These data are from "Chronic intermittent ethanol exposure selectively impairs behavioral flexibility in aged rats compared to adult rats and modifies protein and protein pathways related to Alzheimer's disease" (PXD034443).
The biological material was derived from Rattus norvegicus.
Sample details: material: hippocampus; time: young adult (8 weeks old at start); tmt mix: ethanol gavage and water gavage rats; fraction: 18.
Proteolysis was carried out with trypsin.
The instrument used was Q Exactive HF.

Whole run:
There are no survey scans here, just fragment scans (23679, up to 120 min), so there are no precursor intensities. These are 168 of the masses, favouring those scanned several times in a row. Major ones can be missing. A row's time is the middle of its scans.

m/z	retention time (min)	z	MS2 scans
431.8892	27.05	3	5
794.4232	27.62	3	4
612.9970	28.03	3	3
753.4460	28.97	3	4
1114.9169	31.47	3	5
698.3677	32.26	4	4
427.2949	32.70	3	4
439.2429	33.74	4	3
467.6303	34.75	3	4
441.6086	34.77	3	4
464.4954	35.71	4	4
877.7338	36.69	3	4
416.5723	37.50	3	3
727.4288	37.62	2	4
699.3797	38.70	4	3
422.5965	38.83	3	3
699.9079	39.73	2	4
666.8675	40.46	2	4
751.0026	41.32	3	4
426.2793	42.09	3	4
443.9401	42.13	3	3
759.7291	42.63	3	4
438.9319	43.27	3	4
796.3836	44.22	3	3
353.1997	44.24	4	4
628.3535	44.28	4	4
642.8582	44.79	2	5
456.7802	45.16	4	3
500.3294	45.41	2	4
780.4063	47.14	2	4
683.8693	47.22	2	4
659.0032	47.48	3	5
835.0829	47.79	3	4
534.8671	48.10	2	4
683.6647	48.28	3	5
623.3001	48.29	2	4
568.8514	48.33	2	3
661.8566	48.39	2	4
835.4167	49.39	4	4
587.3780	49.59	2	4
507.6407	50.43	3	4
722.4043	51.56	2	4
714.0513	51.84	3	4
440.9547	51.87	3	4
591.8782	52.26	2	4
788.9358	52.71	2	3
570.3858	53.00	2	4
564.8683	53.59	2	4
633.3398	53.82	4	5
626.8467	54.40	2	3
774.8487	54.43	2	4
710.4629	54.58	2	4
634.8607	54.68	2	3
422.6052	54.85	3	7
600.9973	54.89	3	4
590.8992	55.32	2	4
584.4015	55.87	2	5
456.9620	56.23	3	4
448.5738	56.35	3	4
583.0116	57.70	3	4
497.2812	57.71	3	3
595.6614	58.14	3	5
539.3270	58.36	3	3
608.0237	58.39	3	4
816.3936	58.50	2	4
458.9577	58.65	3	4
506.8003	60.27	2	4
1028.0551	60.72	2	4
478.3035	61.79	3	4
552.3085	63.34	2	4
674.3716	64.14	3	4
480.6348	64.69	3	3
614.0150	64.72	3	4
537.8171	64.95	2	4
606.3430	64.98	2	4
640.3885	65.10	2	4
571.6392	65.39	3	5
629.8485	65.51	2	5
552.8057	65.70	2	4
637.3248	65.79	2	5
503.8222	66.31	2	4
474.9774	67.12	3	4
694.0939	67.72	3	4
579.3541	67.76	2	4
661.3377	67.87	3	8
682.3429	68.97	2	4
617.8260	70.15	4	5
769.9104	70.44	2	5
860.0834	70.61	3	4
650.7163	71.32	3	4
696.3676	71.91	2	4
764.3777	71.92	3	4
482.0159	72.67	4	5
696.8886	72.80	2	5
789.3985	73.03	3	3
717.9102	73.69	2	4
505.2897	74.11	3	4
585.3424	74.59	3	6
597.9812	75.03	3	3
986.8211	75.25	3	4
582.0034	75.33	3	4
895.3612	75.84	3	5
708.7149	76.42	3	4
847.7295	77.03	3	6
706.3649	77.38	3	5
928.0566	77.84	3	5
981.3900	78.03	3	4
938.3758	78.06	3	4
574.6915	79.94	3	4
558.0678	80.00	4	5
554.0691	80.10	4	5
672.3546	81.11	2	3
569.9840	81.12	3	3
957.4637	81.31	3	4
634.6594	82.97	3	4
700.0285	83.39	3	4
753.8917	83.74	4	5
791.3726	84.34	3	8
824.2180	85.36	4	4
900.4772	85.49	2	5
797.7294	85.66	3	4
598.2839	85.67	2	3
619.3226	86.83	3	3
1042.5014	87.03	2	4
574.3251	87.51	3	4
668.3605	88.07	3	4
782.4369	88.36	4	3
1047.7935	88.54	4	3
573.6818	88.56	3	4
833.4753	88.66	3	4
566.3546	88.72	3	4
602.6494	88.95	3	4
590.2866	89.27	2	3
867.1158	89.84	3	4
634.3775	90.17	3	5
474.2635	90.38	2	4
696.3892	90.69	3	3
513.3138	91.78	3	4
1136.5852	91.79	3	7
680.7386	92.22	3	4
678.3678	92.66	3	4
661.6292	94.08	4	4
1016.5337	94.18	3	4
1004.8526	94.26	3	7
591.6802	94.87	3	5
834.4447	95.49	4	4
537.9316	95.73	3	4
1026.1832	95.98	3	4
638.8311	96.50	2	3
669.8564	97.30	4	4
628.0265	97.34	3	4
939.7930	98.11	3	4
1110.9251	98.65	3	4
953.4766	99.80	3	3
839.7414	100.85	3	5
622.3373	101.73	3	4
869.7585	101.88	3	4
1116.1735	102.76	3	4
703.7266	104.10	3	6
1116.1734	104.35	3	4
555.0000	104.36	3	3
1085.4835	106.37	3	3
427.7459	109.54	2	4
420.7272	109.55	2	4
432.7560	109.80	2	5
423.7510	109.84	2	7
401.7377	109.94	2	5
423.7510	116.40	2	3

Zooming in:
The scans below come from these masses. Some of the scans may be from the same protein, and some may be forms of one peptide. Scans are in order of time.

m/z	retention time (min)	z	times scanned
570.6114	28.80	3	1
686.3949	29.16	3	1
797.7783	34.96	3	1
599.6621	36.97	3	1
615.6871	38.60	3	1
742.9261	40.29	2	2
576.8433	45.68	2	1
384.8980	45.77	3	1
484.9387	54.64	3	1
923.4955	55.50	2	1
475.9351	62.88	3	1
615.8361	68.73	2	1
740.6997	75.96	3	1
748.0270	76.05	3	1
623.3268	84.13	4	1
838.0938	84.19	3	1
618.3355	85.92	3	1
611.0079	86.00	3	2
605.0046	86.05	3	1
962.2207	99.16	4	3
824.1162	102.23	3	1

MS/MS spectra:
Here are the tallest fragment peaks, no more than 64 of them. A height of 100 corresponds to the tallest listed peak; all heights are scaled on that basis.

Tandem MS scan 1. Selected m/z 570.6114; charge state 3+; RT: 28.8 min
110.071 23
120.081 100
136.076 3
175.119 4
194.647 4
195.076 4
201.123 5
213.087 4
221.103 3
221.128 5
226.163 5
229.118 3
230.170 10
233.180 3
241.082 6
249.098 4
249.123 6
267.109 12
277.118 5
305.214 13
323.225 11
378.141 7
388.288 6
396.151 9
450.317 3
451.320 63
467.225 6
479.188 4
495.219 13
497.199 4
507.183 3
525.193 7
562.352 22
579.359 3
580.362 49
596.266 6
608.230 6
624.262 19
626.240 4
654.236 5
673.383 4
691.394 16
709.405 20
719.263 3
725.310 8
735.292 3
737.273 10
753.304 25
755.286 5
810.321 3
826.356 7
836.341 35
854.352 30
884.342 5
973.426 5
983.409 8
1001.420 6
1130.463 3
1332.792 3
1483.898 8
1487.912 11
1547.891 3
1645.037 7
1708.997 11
Peptide candidates:
1. VEEHEETFEEK[TMTpro]: high
Peak assignments: 120.081 -> imm F; 451.320 -> y1; 580.362 -> y2; 836.341 -> b7-H2O; 854.352 -> b7; 753.304 -> b6; 110.071 -> imm H; 562.352 -> y2-H2O; 709.405 -> y3; 624.262 -> b5; 691.394 -> y3-H2O; 305.214 -> whole tag; 495.219 -> b4; 267.109 -> EH internal; 396.151 -> EEH internal; 725.310 -> a6; 983.409 -> b8-H2O; 525.193 -> EEHE internal; 826.356 -> a7; 378.141 -> EEH-H2O internal; 1001.420 -> b8; 249.123 -> TF internal; 467.225 -> a4; 596.266 -> a5; 201.123 -> a2; 973.426 -> a8; 226.163 -> y1++; 277.118 -> FE internal; 221.128 -> TF-CO internal; 249.098 -> EH-H2O internal; 497.199 -> HEET internal; 229.118 -> b2; 1130.463 -> b9; 735.292 -> b6-H2O

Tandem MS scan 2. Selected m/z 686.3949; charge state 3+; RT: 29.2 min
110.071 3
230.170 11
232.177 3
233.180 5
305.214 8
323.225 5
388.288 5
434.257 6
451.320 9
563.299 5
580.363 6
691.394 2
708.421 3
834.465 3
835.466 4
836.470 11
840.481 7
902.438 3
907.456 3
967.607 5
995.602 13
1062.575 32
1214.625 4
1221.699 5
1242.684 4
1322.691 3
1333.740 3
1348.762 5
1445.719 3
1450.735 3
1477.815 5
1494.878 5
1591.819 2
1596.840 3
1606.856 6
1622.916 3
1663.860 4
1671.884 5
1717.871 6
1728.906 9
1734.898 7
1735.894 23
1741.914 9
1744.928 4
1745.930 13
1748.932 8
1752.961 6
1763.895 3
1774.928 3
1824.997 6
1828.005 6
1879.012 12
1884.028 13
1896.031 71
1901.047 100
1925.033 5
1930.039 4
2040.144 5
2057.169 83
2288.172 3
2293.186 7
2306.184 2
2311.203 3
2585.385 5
Peptide candidates:
1. [TMTpro]-EEK[TMTpro]PQ[Deamidated]QQEK[TMTpro]: fairly high
Peak assignments: 2057.169 -> parent; 1062.575 -> y6; 995.602 -> b3; 451.320 -> y1; 305.214 -> whole tag; 580.363 -> y2; 434.257 -> b1; 1606.856 -> b8; 563.299 -> b2; 1221.699 -> b5; 1477.815 -> b7; 967.607 -> a3; 1494.878 -> y7; 708.421 -> y3; 691.394 -> y3-NH3

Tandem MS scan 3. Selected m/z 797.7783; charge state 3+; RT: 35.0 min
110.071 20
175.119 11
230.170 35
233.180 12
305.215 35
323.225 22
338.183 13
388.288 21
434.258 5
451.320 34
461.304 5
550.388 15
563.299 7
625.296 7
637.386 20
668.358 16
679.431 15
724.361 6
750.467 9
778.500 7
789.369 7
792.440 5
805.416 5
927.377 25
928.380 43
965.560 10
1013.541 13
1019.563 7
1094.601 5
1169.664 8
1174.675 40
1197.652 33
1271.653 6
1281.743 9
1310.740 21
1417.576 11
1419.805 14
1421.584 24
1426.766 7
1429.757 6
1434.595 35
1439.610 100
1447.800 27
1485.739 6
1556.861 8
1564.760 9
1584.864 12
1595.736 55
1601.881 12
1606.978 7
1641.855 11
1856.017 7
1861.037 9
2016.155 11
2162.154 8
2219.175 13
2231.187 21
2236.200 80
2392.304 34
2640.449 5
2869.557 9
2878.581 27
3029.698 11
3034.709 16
Peptide candidates:
1. [TMTpro]-EESSK[TMTpro]QESQLGEK[TMTpro]: fairly high
Peak assignments: 305.215 -> whole tag; 451.320 -> y1; 637.386 -> y3; 1641.855 -> b9; 965.560 -> y6; 750.467 -> y4; 1169.664 -> b5; 563.299 -> b2; 1426.766 -> b7; 434.258 -> b1; 1094.601 -> y7

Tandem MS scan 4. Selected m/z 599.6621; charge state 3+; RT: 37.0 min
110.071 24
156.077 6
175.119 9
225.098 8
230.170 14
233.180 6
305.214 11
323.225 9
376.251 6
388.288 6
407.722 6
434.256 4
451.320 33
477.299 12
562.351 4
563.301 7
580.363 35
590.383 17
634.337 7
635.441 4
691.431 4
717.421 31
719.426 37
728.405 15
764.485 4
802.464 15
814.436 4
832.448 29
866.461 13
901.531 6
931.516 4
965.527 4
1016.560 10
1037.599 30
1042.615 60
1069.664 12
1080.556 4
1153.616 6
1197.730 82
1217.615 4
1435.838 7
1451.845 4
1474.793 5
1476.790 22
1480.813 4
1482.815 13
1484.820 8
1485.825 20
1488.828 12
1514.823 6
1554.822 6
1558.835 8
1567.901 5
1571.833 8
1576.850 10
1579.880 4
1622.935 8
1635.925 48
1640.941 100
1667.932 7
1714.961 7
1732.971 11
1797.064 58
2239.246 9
Peptide candidates:
1. [TMTpro]-ATLEM[Oxidation]VN[Deamidated]HEK[TMTpro]: high
Peak assignments: 719.426 -> b4; 580.363 -> y2; 451.320 -> y1; 717.421 -> y3; 832.448 -> y4; 110.071 -> imm H; 590.383 -> b3; 802.464 -> b5-CH4SO; 866.461 -> b5; 477.299 -> b2; 305.214 -> whole tag; 1016.560 -> b7-CH4SO; 376.251 -> b1; 901.531 -> b6-CH4SO; 1153.616 -> b8-CH4SO; 407.722 -> y4-H2O++; 814.436 -> y4-H2O; 691.431 -> a4; 931.516 -> y5; 562.351 -> y2-H2O; 1217.615 -> b8; 1080.556 -> b7; 965.527 -> b6

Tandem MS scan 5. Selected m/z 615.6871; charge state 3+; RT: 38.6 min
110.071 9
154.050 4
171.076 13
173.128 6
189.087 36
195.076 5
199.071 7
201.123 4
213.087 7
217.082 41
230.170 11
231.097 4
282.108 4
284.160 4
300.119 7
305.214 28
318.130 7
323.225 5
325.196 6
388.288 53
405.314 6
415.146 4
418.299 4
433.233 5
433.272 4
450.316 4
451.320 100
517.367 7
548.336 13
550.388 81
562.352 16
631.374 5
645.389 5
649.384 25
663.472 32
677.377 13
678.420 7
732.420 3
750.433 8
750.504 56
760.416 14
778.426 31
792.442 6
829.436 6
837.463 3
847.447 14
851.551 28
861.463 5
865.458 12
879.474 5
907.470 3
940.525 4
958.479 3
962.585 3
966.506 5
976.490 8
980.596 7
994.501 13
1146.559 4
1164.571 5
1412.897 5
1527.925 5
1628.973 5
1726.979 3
Peptide candidates:
1. SETDK[TMTpro]ETSLVK[TMTpro]: high
Peak assignments: 451.320 -> y1; 550.388 -> y2; 750.504 -> y4; 217.082 -> b2; 189.087 -> a2; 663.472 -> y3; 778.426 -> ETDK[TMTpro] internal; 305.214 -> whole tag; 851.551 -> y5; 649.384 -> TDK[TMTpro] internal; 562.352 -> K[TMTpro]E internal; 847.447 -> b5-H2O; 677.377 -> DK[TMTpro]E internal; 548.336 -> DK[TMTpro] internal; 994.501 -> b6; 865.458 -> b5; 750.433 -> K[TMTpro]ETS internal; 976.490 -> b6-H2O; 213.087 -> ET-H2O internal; 980.596 -> y6; 300.119 -> b3-H2O; 199.071 -> b2-H2O; 318.130 -> b3; 173.128 -> SL-CO internal; 1527.925 -> y8; 1412.897 -> y7; 433.233 -> b5++; 1164.571 -> b8-H2O; 631.374 -> TDK[TMTpro]-H2O internal; 966.506 -> a6; 1628.973 -> y9; 201.123 -> SL internal; 231.097 -> ET internal; 415.146 -> b4-H2O; 962.585 -> y6-H2O; 837.463 -> a5

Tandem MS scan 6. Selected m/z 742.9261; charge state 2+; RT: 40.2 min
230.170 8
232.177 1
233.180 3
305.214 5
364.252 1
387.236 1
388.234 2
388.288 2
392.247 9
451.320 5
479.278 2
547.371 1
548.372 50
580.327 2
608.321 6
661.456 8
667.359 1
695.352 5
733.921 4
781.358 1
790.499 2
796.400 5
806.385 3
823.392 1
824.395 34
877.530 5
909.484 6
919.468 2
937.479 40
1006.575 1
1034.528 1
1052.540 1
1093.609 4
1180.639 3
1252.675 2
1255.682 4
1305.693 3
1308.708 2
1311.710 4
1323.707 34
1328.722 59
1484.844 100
Peptide candidates:
1. [TMTpro]-SSESELPK[TMTpro]: high
Peak assignments: 1484.844 -> parent; 548.372 -> y2; 937.479 -> b6; 824.395 -> b5; 392.247 -> b1; 661.456 -> y3; 608.321 -> b3; 909.484 -> a6; 877.530 -> y5; 305.214 -> whole tag; 695.352 -> b4; 451.320 -> y1; 796.400 -> a5; 733.921 -> parent-H2O++; 1093.609 -> y7; 806.385 -> b5-H2O; 479.278 -> b2; 790.499 -> y4; 580.327 -> a3; 919.468 -> b6-H2O; 1006.575 -> y6; 387.236 -> y4-NH3++; 1034.528 -> b7; 364.252 -> a1; 667.359 -> a4

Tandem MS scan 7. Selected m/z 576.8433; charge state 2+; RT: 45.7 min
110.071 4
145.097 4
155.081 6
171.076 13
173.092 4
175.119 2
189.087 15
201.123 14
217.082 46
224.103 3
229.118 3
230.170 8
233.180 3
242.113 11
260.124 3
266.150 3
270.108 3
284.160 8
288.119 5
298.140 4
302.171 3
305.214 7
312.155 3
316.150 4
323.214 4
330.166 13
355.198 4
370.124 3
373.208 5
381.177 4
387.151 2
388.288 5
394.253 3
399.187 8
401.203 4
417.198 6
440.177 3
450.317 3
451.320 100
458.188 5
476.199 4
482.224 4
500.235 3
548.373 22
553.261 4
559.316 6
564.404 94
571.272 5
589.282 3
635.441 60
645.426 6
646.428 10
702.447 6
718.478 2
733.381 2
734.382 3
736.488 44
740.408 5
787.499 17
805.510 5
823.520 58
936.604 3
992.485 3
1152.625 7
Peptide candidates:
1. TDISTALK[TMTpro]: high
Peak assignments: 451.320 -> y1; 564.404 -> y2; 635.441 -> y3; 823.520 -> y5; 217.082 -> b2; 736.488 -> y4; 189.087 -> a2; 201.123 -> IS internal; 330.166 -> b3; 242.113 -> STA-H2O internal; 399.187 -> b4-H2O; 305.214 -> whole tag; 155.081 -> TA-H2O internal; 417.198 -> b4; 571.272 -> b6-H2O; 373.208 -> ISTA internal; 805.510 -> y5-H2O; 145.097 -> TA-CO internal; 173.092 -> TA internal; 298.140 -> DIS-H2O internal; 316.150 -> DIS internal; 260.124 -> STA internal; 302.171 -> a3; 500.235 -> b5-H2O; 312.155 -> b3-H2O; 936.604 -> y6; 229.118 -> DI internal; 589.282 -> b6; 718.478 -> y4-H2O

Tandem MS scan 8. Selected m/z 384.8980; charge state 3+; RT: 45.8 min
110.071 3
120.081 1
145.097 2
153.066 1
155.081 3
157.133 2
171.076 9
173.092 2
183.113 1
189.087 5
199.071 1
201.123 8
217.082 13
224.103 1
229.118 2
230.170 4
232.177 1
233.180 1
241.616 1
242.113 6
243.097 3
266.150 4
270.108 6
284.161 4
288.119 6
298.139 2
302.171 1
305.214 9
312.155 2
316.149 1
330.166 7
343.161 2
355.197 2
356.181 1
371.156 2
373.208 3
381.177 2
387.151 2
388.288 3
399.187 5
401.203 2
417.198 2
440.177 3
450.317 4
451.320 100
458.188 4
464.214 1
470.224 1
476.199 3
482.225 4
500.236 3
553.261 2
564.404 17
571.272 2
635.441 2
The same neutral mass as scan 7, in a different charge state and at about the same time. The peaks in common include scan 7's b2, b3, b4, y1, y2 and y3.
Peptide candidates:
1. TDISTALK[TMTpro]: high
Peak assignments: 451.320 -> y1; 564.404 -> y2; 217.082 -> b2; 305.214 -> whole tag; 201.123 -> IS internal; 330.166 -> b3; 189.087 -> a2; 399.187 -> b4-H2O; 500.236 -> b5-H2O; 373.208 -> ISTA internal; 155.081 -> TA-H2O internal; 173.092 -> TA internal; 229.118 -> DI internal; 145.097 -> TA-CO internal; 571.272 -> b6-H2O; 298.139 -> DIS-H2O internal; 635.441 -> y3; 417.198 -> b4; 312.155 -> b3-H2O; 316.149 -> DIS internal; 302.171 -> a3; 183.113 -> IS-H2O internal; 199.071 -> b2-H2O

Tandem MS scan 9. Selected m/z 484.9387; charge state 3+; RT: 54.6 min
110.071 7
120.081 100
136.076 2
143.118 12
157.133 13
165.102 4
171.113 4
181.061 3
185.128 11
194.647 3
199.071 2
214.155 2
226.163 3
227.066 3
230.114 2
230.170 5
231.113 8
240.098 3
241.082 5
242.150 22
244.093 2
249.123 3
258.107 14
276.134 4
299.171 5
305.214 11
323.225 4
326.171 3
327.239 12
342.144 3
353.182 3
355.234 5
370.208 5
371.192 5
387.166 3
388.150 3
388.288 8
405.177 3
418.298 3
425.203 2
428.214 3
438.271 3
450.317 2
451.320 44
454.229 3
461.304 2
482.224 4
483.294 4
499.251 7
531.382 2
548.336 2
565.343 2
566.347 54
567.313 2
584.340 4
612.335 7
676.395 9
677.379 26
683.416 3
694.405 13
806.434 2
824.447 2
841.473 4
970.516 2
Peptide candidates:
1. LAGIQEFQDK[TMTpro]: high
Peak assignments: 120.081 -> imm F; 566.347 -> y2; 451.320 -> y1; 677.379 -> y3-NH3; 242.150 -> b3; 258.107 -> QE internal; 694.405 -> y3; 157.133 -> a2; 327.239 -> a4; 143.118 -> GI-CO internal; 305.214 -> whole tag; 185.128 -> b2; 676.395 -> y3-H2O; 612.335 -> b6; 299.171 -> GIQ internal; 355.234 -> b4; 371.192 -> IQE internal; 370.208 -> AGIQ internal; 841.473 -> y4; 483.294 -> b5; 171.113 -> GI internal; 276.134 -> FQ internal; 584.340 -> a6; 405.177 -> QEF internal; 240.098 -> QE-H2O internal; 353.182 -> IQE-H2O internal; 387.166 -> QEF-H2O internal; 428.214 -> GIQE internal; 226.163 -> y1++; 244.093 -> QD internal; 214.155 -> a3; 970.516 -> y5; 230.114 -> QE-CO internal; 824.447 -> y4-NH3; 548.336 -> y2-H2O

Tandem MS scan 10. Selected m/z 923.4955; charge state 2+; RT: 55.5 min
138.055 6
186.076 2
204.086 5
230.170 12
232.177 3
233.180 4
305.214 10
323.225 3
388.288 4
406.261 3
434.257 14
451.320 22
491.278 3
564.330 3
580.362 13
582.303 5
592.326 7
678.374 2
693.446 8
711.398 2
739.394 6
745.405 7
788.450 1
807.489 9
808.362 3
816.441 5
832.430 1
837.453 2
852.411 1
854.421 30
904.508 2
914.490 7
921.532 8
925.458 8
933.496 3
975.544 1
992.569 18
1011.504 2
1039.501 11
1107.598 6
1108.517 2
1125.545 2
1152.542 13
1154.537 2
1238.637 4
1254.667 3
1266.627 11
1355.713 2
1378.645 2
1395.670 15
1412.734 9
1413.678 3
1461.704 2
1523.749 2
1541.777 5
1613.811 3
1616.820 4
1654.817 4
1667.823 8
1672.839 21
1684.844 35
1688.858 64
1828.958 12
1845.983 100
Peptide candidates:
1. [TMTpro]-EGTFDANNLEK[TMTpro]: high
Peak assignments: 1845.983 -> parent; 854.421 -> b5; 451.320 -> y1; 992.569 -> y6; 1395.670 -> b10; 434.257 -> b1; 580.362 -> y2; 1039.501 -> b7; 1266.627 -> b9; 305.214 -> whole tag; 807.489 -> y4; 1412.734 -> y10; 925.458 -> b6; 693.446 -> y3; 921.532 -> y5; 592.326 -> b3; 914.490 -> parent-H2O++; 739.394 -> b4; 1107.598 -> y7; 1238.637 -> a9; 491.278 -> b2; 1254.667 -> y8; 564.330 -> a3; 406.261 -> a1; 711.398 -> a4; 1378.645 -> b10-NH3; 904.508 -> y5-NH3; 1011.504 -> a7; 1355.713 -> y9; 975.544 -> y6-NH3

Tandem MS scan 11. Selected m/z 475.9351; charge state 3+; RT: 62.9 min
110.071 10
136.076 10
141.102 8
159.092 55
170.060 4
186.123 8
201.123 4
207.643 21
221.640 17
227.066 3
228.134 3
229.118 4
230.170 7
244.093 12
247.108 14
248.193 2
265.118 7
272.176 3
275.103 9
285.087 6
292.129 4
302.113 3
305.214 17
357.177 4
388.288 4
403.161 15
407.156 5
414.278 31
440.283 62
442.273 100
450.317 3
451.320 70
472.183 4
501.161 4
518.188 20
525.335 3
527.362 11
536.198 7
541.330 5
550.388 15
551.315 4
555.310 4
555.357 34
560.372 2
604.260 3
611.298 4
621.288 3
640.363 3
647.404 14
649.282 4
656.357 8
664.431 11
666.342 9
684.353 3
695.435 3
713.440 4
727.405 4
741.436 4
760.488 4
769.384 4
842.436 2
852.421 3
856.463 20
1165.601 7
Peptide candidates:
1. EYQDLLNVK[TMTpro]: high
Peak assignments: 451.320 -> y1; 518.188 -> b4-H2O; 305.214 -> whole tag; 550.388 -> y2; 403.161 -> b3-H2O; 647.404 -> y3-NH3; 664.431 -> y3; 136.076 -> imm Y; 275.103 -> b2-H2O; 536.198 -> b4; 265.118 -> a2; 407.156 -> YQD internal; 357.177 -> QDL internal; 649.282 -> b5; 760.488 -> y4-NH3; 621.288 -> a5; 640.363 -> y8-NH3++

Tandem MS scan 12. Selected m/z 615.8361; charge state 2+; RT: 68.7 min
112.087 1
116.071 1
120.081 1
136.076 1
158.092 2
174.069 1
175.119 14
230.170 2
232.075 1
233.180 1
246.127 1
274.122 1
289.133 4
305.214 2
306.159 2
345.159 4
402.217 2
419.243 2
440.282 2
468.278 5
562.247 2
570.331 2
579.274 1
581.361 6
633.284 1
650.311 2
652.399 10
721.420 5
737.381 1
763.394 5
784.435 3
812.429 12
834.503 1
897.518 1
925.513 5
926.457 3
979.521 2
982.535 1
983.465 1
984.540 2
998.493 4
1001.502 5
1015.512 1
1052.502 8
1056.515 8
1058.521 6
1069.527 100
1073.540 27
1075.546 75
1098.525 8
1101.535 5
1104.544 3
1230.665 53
Peptide candidates:
1. [TMTpro]-YLAC[Carbamidomethyl]LMR: high
Peak assignments: 1230.665 -> parent; 175.119 -> y1; 812.429 -> b4; 652.399 -> b3; 581.361 -> b2; 468.278 -> b1; 763.394 -> y6; 925.513 -> b5; 289.133 -> y2-NH3; 784.435 -> a4; 440.282 -> a1; 650.311 -> y5; 158.092 -> y1-NH3; 562.247 -> y4-NH3; 306.159 -> y2; 419.243 -> y3; 305.214 -> whole tag; 402.217 -> y3-NH3; 112.087 -> imm R-NH3; 579.274 -> y4; 897.518 -> a5; 136.076 -> imm Y; 633.284 -> y5-NH3

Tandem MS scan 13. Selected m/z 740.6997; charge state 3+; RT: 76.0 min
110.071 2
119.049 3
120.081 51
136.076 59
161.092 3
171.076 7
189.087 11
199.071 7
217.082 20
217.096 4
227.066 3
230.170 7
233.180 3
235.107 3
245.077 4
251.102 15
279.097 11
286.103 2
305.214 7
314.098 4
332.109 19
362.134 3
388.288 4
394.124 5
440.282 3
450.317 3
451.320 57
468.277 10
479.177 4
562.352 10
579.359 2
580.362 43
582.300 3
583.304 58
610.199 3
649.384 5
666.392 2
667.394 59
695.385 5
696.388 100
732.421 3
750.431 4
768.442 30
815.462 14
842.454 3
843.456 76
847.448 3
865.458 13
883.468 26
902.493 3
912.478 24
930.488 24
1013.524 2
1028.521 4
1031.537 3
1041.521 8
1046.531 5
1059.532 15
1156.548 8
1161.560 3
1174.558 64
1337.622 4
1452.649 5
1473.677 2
Peptide candidates:
1. [TMTpro]-YDLFSEDYDTSEK[TMTpro]: high
Peak assignments: 696.388 -> b3; 843.456 -> b4; 1174.558 -> b7; 136.076 -> imm Y; 667.394 -> y3; 583.304 -> b2; 451.320 -> y1; 120.081 -> imm F; 580.362 -> y2; 768.442 -> y4; 883.468 -> y5; 930.488 -> b5; 912.478 -> b5-H2O; 217.082 -> SE internal; 332.109 -> SED internal; 251.102 -> DY-CO internal; 1059.532 -> b6; 815.462 -> a4; 865.458 -> y5-H2O; 189.087 -> TS internal; 279.097 -> DY internal; 468.277 -> b1; 562.352 -> y2-H2O; 1156.548 -> b7-H2O; 1041.521 -> b6-H2O; 199.071 -> SE-H2O internal; 305.214 -> whole tag; 171.076 -> TS-H2O internal; 1452.649 -> b9; 1046.531 -> y6; 394.124 -> DYD internal; 649.384 -> y3-H2O; 217.096 -> FS-H2O internal; 245.077 -> ED internal; 314.098 -> SED-H2O internal; 1337.622 -> b8; 479.177 -> FSED internal; 750.431 -> y4-H2O; 1028.521 -> y6-H2O; 1161.560 -> y7; 440.282 -> a1; 1031.537 -> a6; 227.066 -> ED-H2O internal; 902.493 -> a5; 161.092 -> TS-CO internal; 235.107 -> FS internal

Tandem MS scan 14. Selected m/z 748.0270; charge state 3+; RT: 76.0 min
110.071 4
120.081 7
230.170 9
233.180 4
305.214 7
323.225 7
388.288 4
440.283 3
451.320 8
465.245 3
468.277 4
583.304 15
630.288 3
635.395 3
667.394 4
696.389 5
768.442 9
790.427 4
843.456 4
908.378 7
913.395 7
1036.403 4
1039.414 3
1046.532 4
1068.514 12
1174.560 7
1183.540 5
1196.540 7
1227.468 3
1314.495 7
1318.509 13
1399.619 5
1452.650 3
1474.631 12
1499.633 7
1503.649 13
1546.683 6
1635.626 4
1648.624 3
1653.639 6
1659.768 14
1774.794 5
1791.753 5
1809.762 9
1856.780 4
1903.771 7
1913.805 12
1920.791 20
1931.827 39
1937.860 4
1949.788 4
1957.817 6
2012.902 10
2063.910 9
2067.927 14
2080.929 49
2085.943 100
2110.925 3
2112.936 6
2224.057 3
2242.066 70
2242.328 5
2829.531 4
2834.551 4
Compared with scan 13, this peptide measures about 21.98 Da heavier. Recurring here: that scan's b1, b2, b3, b4, b7, y1, y3 and y4. Moved by the same mass: scan 13's b9 to 1474.631, y6 to 1068.514, y7 to 1183.540.
Peptide candidates:
1. [TMTpro]-YDLFSEDYDTSEK[TMTpro] plus a sodium ion in place of a proton (+21.982 Da), site not determined: fairly high
Peak assignments: 2242.066 -> parent; 583.304 -> b2; 1659.768 -> y11; 1474.631 -> b9; 1068.514 -> y6; 768.442 -> y4; 451.320 -> y1; 1174.560 -> b7; 120.081 -> imm F; 305.214 -> whole tag; 1546.683 -> y10; 1399.619 -> y9; 696.389 -> b3; 1183.540 -> y7; 1774.794 -> y12; 1791.753 -> b12; 468.277 -> b1; 667.394 -> y3; 843.456 -> b4; 440.283 -> a1

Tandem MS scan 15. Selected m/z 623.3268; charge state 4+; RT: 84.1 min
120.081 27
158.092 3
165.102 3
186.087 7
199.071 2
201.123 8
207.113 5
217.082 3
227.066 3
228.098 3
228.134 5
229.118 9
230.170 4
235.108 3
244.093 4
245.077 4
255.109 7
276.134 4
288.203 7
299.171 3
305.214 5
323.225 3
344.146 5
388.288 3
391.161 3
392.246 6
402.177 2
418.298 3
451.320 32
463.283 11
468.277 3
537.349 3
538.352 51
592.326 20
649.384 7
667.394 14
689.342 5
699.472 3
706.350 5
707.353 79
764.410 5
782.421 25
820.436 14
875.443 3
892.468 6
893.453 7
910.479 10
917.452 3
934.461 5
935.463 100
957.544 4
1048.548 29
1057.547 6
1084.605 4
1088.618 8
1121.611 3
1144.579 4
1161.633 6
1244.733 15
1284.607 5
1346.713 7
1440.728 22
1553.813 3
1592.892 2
Peptide candidates:
1. [TMTpro]-SAEDLDLLNASFQDESK[TMTpro]: high
Peak assignments: 935.463 -> b6; 707.353 -> b4; 538.352 -> y2; 451.320 -> y1; 1048.548 -> b7; 120.081 -> imm F; 782.421 -> y4; 592.326 -> b3; 820.436 -> b5; 667.394 -> y3; 463.283 -> b2; 910.479 -> y5; 229.118 -> DL internal; 201.123 -> DL-CO internal; 649.384 -> y3-H2O; 1346.713 -> b10; 186.087 -> NA internal; 893.453 -> y5-NH3; 1057.547 -> y6; 892.468 -> y13++; 392.246 -> b1; 1161.633 -> b8; 207.113 -> SF-CO internal; 228.134 -> LN internal; 764.410 -> y4-H2O; 305.214 -> whole tag; 689.342 -> b4-H2O; 344.146 -> DLD internal; 245.077 -> ED internal; 276.134 -> FQ internal; 244.093 -> QD internal; 1144.579 -> y7; 227.066 -> ED-H2O internal; 917.452 -> b6-H2O; 391.161 -> FQD internal; 158.092 -> NA-CO internal; 217.082 -> ES internal; 235.108 -> SF internal; 299.171 -> LNA internal; 199.071 -> ES-H2O internal

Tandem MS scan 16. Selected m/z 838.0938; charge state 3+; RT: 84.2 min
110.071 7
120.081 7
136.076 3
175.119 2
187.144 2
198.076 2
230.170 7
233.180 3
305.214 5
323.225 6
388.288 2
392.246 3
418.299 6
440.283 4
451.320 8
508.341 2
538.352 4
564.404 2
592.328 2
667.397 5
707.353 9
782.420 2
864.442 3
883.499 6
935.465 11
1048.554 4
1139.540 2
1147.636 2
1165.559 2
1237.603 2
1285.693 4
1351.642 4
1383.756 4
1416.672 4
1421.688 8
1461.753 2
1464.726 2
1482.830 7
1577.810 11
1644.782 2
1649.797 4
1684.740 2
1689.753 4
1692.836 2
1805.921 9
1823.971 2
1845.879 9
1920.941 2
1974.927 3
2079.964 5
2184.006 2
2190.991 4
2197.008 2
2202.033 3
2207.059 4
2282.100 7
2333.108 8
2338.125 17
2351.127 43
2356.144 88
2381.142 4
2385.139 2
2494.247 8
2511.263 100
Against scan 15, the neutral mass is about 21.98 Da heavier. Recurring here: that scan's b1, b3, b4, b6, b7, y1, y2 and y3.
Peptide candidates:
1. [TMTpro]-SAEDLDLLNASFQDESK[TMTpro] with a sodium ion in place of a proton (+21.982 Da); the site is not settled: fairly high
Peak assignments: 935.465 -> b6; 1577.810 -> y11; 1805.921 -> y13; 1845.879 -> b14; 707.353 -> b4; 451.320 -> y1; 120.081 -> imm F; 667.397 -> y3; 305.214 -> whole tag; 538.352 -> y2; 1048.554 -> b7; 1351.642 -> y9; 1974.927 -> b15; 392.246 -> b1; 1464.726 -> y10; 1920.941 -> y14; 1692.836 -> y12; 592.328 -> b3; 1237.603 -> y8

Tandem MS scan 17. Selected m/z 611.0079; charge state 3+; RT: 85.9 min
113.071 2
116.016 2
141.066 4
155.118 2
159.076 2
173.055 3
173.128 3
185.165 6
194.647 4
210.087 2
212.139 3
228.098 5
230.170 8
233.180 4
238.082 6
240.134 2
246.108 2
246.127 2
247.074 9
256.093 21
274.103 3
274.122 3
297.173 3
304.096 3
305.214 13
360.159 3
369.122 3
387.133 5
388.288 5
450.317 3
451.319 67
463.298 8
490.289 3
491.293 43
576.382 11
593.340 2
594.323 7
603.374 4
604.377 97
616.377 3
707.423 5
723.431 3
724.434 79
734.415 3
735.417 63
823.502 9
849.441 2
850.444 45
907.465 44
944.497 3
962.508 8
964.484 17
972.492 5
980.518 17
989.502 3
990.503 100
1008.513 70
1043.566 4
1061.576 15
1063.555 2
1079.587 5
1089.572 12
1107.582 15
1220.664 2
Peptide candidates:
1. [TMTpro]-WLMDGTVLC[Carbamidomethyl]K[TMTpro]: high
Peak assignments: 990.503 -> b6-H2O; 604.377 -> b2; 724.434 -> y3; 1008.513 -> b6; 451.319 -> y1; 735.417 -> b3; 850.444 -> b4; 907.465 -> b5; 491.293 -> b1; 256.093 -> DGT-H2O internal; 980.518 -> a6; 1107.582 -> b7; 305.214 -> whole tag; 1089.572 -> b7-H2O; 576.382 -> a2; 247.074 -> MD internal; 823.502 -> y4; 463.298 -> a1; 594.323 -> y2-NH3; 1079.587 -> a7; 707.423 -> a3; 141.066 -> GT-H2O internal; 274.122 -> LC[Carbamidomethyl] internal; 360.159 -> LMD internal; 304.096 -> MDG internal; 173.055 -> DG internal; 274.103 -> DGT internal; 246.127 -> LC[Carbamidomethyl]-CO internal; 1220.664 -> b8; 593.340 -> y2-H2O; 159.076 -> GT internal

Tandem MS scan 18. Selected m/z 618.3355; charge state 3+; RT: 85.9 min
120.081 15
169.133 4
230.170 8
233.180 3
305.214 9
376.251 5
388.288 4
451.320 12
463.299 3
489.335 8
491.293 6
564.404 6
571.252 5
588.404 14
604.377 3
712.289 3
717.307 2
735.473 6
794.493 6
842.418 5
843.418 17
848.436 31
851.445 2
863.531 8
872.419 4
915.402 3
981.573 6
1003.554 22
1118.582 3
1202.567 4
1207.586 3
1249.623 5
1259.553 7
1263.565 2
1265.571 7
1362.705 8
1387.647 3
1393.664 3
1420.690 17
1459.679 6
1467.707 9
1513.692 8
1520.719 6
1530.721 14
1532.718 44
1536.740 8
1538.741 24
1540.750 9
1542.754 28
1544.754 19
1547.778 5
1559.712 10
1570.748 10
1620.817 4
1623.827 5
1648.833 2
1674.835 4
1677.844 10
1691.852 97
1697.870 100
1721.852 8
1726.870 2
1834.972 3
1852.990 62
Peptide candidates:
1. [TMTpro]-WLMDGTVLC[Carbamidomethyl]K[TMTpro] plus a sodium ion in place of a proton (+21.982 Da), site not determined: low
Peak assignments: 1852.990 -> parent; 451.320 -> y1; 305.214 -> whole tag; 1362.705 -> y9; 491.293 -> b1; 981.573 -> y6; 1249.623 -> y8; 872.419 -> b4; 1118.582 -> y7; 463.299 -> a1; 604.377 -> b2

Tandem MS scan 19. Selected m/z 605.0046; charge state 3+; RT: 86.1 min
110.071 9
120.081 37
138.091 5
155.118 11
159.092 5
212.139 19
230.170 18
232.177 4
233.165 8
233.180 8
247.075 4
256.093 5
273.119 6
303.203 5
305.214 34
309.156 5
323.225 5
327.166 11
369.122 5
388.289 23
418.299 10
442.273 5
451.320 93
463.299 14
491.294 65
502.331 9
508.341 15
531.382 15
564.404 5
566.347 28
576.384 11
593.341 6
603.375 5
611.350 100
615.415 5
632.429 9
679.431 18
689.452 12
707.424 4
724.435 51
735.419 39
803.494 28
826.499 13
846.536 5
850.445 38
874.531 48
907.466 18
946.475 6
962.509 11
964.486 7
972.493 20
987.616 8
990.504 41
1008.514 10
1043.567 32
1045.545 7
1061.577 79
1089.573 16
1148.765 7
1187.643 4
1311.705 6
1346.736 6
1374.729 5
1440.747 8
Against scan 17, this peptide measures about 18.01 Da lighter. Shared peaks include scan 17's b1, b3, b4, b5, y1 and y3. Moved by the same mass: that scan's b6 to 990.504, b7 to 1089.573.
Peptide candidates:
1. [TMTpro]-WLMDGT[Dehydrated]VLC[Carbamidomethyl]K[TMTpro]: fairly high
Peak assignments: 611.350 -> y2; 451.320 -> y1; 1061.577 -> a7; 491.294 -> b1; 724.435 -> y3; 990.504 -> b6; 735.419 -> b3; 850.445 -> b4; 305.214 -> whole tag; 972.493 -> b6-H2O; 907.466 -> b5; 1089.573 -> b7; 463.299 -> a1; 576.384 -> a2; 962.509 -> a6; 593.341 -> y2-H2O; 256.093 -> DGT[Dehydrated] internal; 159.092 -> imm W; 707.424 -> a3; 247.075 -> MD internal

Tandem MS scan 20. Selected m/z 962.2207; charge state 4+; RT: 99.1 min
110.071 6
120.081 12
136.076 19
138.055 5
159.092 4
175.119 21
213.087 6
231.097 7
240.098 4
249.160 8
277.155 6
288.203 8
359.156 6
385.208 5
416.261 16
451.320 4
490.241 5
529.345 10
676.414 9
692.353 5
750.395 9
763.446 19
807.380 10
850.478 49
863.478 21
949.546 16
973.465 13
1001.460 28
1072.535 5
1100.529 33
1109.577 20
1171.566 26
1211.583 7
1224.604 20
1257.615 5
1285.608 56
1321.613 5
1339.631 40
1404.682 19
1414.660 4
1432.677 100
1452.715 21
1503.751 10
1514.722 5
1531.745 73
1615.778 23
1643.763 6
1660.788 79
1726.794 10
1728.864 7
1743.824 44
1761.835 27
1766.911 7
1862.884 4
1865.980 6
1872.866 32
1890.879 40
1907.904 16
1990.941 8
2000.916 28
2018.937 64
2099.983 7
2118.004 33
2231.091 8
Peptide candidates:
1. [TMTpro]-GTNDDGHVANFVETEQVIYLDDC[Carbamidomethyl]VSSFIQIR: high
Peak assignments: 1432.677 -> b11; 1660.788 -> b13; 1531.745 -> b12; 2018.937 -> b16; 1285.608 -> b10; 850.478 -> y7; 1743.824 -> b14-H2O; 1890.879 -> b15; 1339.631 -> y11; 2118.004 -> b17; 1100.529 -> b8; 1872.866 -> b15-H2O; 2000.916 -> b16-H2O; 1001.460 -> b7; 1761.835 -> b14; 1171.566 -> b9; 1615.778 -> y13; 1452.715 -> y12; 175.119 -> y1; 1109.577 -> y9; 1224.604 -> y10; 136.076 -> imm Y; 1404.682 -> a11; 763.446 -> y6; 949.546 -> y8; 416.261 -> y3; 973.465 -> a7; 120.081 -> imm F; 807.380 -> b5; 1503.751 -> a12; 529.345 -> y4; 676.414 -> y5; 249.160 -> IY-CO internal; 1990.941 -> a16; 2231.091 -> b18; 288.203 -> y2; 1728.864 -> y14; 2099.983 -> b17-H2O; 231.097 -> ET internal; 110.071 -> imm H; 359.156 -> TEQ internal; 1643.763 -> b13-NH3; 213.087 -> ET-H2O internal; 277.155 -> IY internal; 1514.722 -> b12-NH3; 1072.535 -> a8; 692.353 -> b4; 1257.615 -> a10; 1321.613 -> y11-H2O; 1862.884 -> a15; 1414.660 -> b11-H2O

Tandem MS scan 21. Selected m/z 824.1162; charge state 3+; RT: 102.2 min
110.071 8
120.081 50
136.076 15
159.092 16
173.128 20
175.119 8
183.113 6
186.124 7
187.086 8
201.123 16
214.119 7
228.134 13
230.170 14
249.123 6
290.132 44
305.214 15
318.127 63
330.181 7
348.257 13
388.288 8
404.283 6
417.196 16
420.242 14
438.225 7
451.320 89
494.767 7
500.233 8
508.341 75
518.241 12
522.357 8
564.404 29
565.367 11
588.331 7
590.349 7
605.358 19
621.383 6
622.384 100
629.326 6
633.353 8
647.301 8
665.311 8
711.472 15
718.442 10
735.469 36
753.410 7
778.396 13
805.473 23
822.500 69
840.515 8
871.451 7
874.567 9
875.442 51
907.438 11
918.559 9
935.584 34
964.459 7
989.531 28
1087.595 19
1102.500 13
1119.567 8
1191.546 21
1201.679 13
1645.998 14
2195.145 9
Peptide candidates:
1. MWVTFLEGSSALNVLSLNGK[TMTpro]: high
Peak assignments: 622.384 -> y3; 451.320 -> y1; 508.341 -> y2; 822.500 -> y5; 318.127 -> b2; 120.081 -> imm F; 290.132 -> a2; 735.469 -> y4; 935.584 -> y6; 805.473 -> y5-NH3; 1191.546 -> b11-H2O; 173.128 -> VT-CO internal; 605.358 -> y3-NH3; 417.196 -> b3; 201.123 -> VT internal; 159.092 -> imm W; 305.214 -> whole tag; 778.396 -> b6; 228.134 -> LN internal; 518.241 -> b4; 907.438 -> b7; 718.442 -> y4-NH3; 918.559 -> y6-NH3; 665.311 -> b5; 500.233 -> b4-H2O; 647.301 -> b5-H2O; 186.124 -> NV-CO internal; 964.459 -> b8; 214.119 -> NV internal; 249.123 -> TF internal; 183.113 -> VT-H2O internal

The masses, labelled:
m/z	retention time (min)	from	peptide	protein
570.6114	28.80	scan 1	VEEHEETFEEK[TMTpro]	Nefm
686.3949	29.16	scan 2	[TMTpro]-EEK[TMTpro]PQ[Deamidated]QQEK[TMTpro]	Nefm
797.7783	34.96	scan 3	[TMTpro]-EESSK[TMTpro]QESQLGEK[TMTpro]	Cep170
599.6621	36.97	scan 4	[TMTpro]-ATLEM[Oxidation]VN[Deamidated]HEK[TMTpro]	Nefm
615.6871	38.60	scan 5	SETDK[TMTpro]ETSLVK[TMTpro]	Cep170
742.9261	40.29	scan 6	[TMTpro]-SSESELPK[TMTpro]	Cep170
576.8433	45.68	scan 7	TDISTALK[TMTpro]	Nefm
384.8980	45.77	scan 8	TDISTALK[TMTpro]	Nefm
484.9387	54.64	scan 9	LAGIQEFQDK[TMTpro]	Synj1
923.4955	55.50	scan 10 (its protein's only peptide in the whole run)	[TMTpro]-EGTFDANNLEK[TMTpro]	Mrpl41 (rests on one peptide)
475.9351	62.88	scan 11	EYQDLLNVK[TMTpro]	Nefm (or a close relative)
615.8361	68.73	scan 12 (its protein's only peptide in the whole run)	[TMTpro]-YLAC[Carbamidomethyl]LMR	Ndufb9 (rests on one peptide)
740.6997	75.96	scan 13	[TMTpro]-YDLFSEDYDTSEK[TMTpro]	Synj1
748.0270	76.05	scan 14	[TMTpro]-YDLFSEDYDTSEK[TMTpro] plus a sodium ion in place of a proton (+21.982 Da), site not determined	Synj1
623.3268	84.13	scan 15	[TMTpro]-SAEDLDLLNASFQDESK[TMTpro]	Synj1
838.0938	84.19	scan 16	[TMTpro]-SAEDLDLLNASFQDESK[TMTpro], carrying a sodium ion in place of a proton (+21.982 Da) at an undetermined site	Synj1
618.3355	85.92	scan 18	[TMTpro]-WLMDGTVLC[Carbamidomethyl]K[TMTpro] with a sodium ion in place of a proton (+21.982 Da); the site is not settled (only a guess)	Tagln3, if the peptide is right
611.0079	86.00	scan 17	[TMTpro]-WLMDGTVLC[Carbamidomethyl]K[TMTpro]	Tagln3
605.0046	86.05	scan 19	[TMTpro]-WLMDGT[Dehydrated]VLC[Carbamidomethyl]K[TMTpro]	Tagln3
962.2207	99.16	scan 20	[TMTpro]-GTNDDGHVANFVETEQVIYLDDC[Carbamidomethyl]VSSFIQIR	Synj1
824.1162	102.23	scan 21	MWVTFLEGSSALNVLSLNGK[TMTpro]	Synj1

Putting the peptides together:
- Scans 1, 2, 4, 7, 8 and 11: 5 peptides of Neurofilament medium polypeptide (Nefm, P12839). These scans cover residues 158-167, 263-270, 382-390, 694-702 and 813-823 of its 846 residues. 1 of the peptides could also come from a close relative.
- Scans 3, 5 and 6: 3 peptides of Centrosomal protein 170 (Cep170, A0A0G2K315). These scans cover residues 125-132, 786-796 and 832-844 of its 1650 residues.
- Scans 9, 13, 14, 15, 16, 20 and 21: 5 peptides of Synaptojanin-1 (Synj1, Q62910). These scans cover residues 220-250, 568-577, 786-798, 820-836 and 938-957 of its 1574 residues.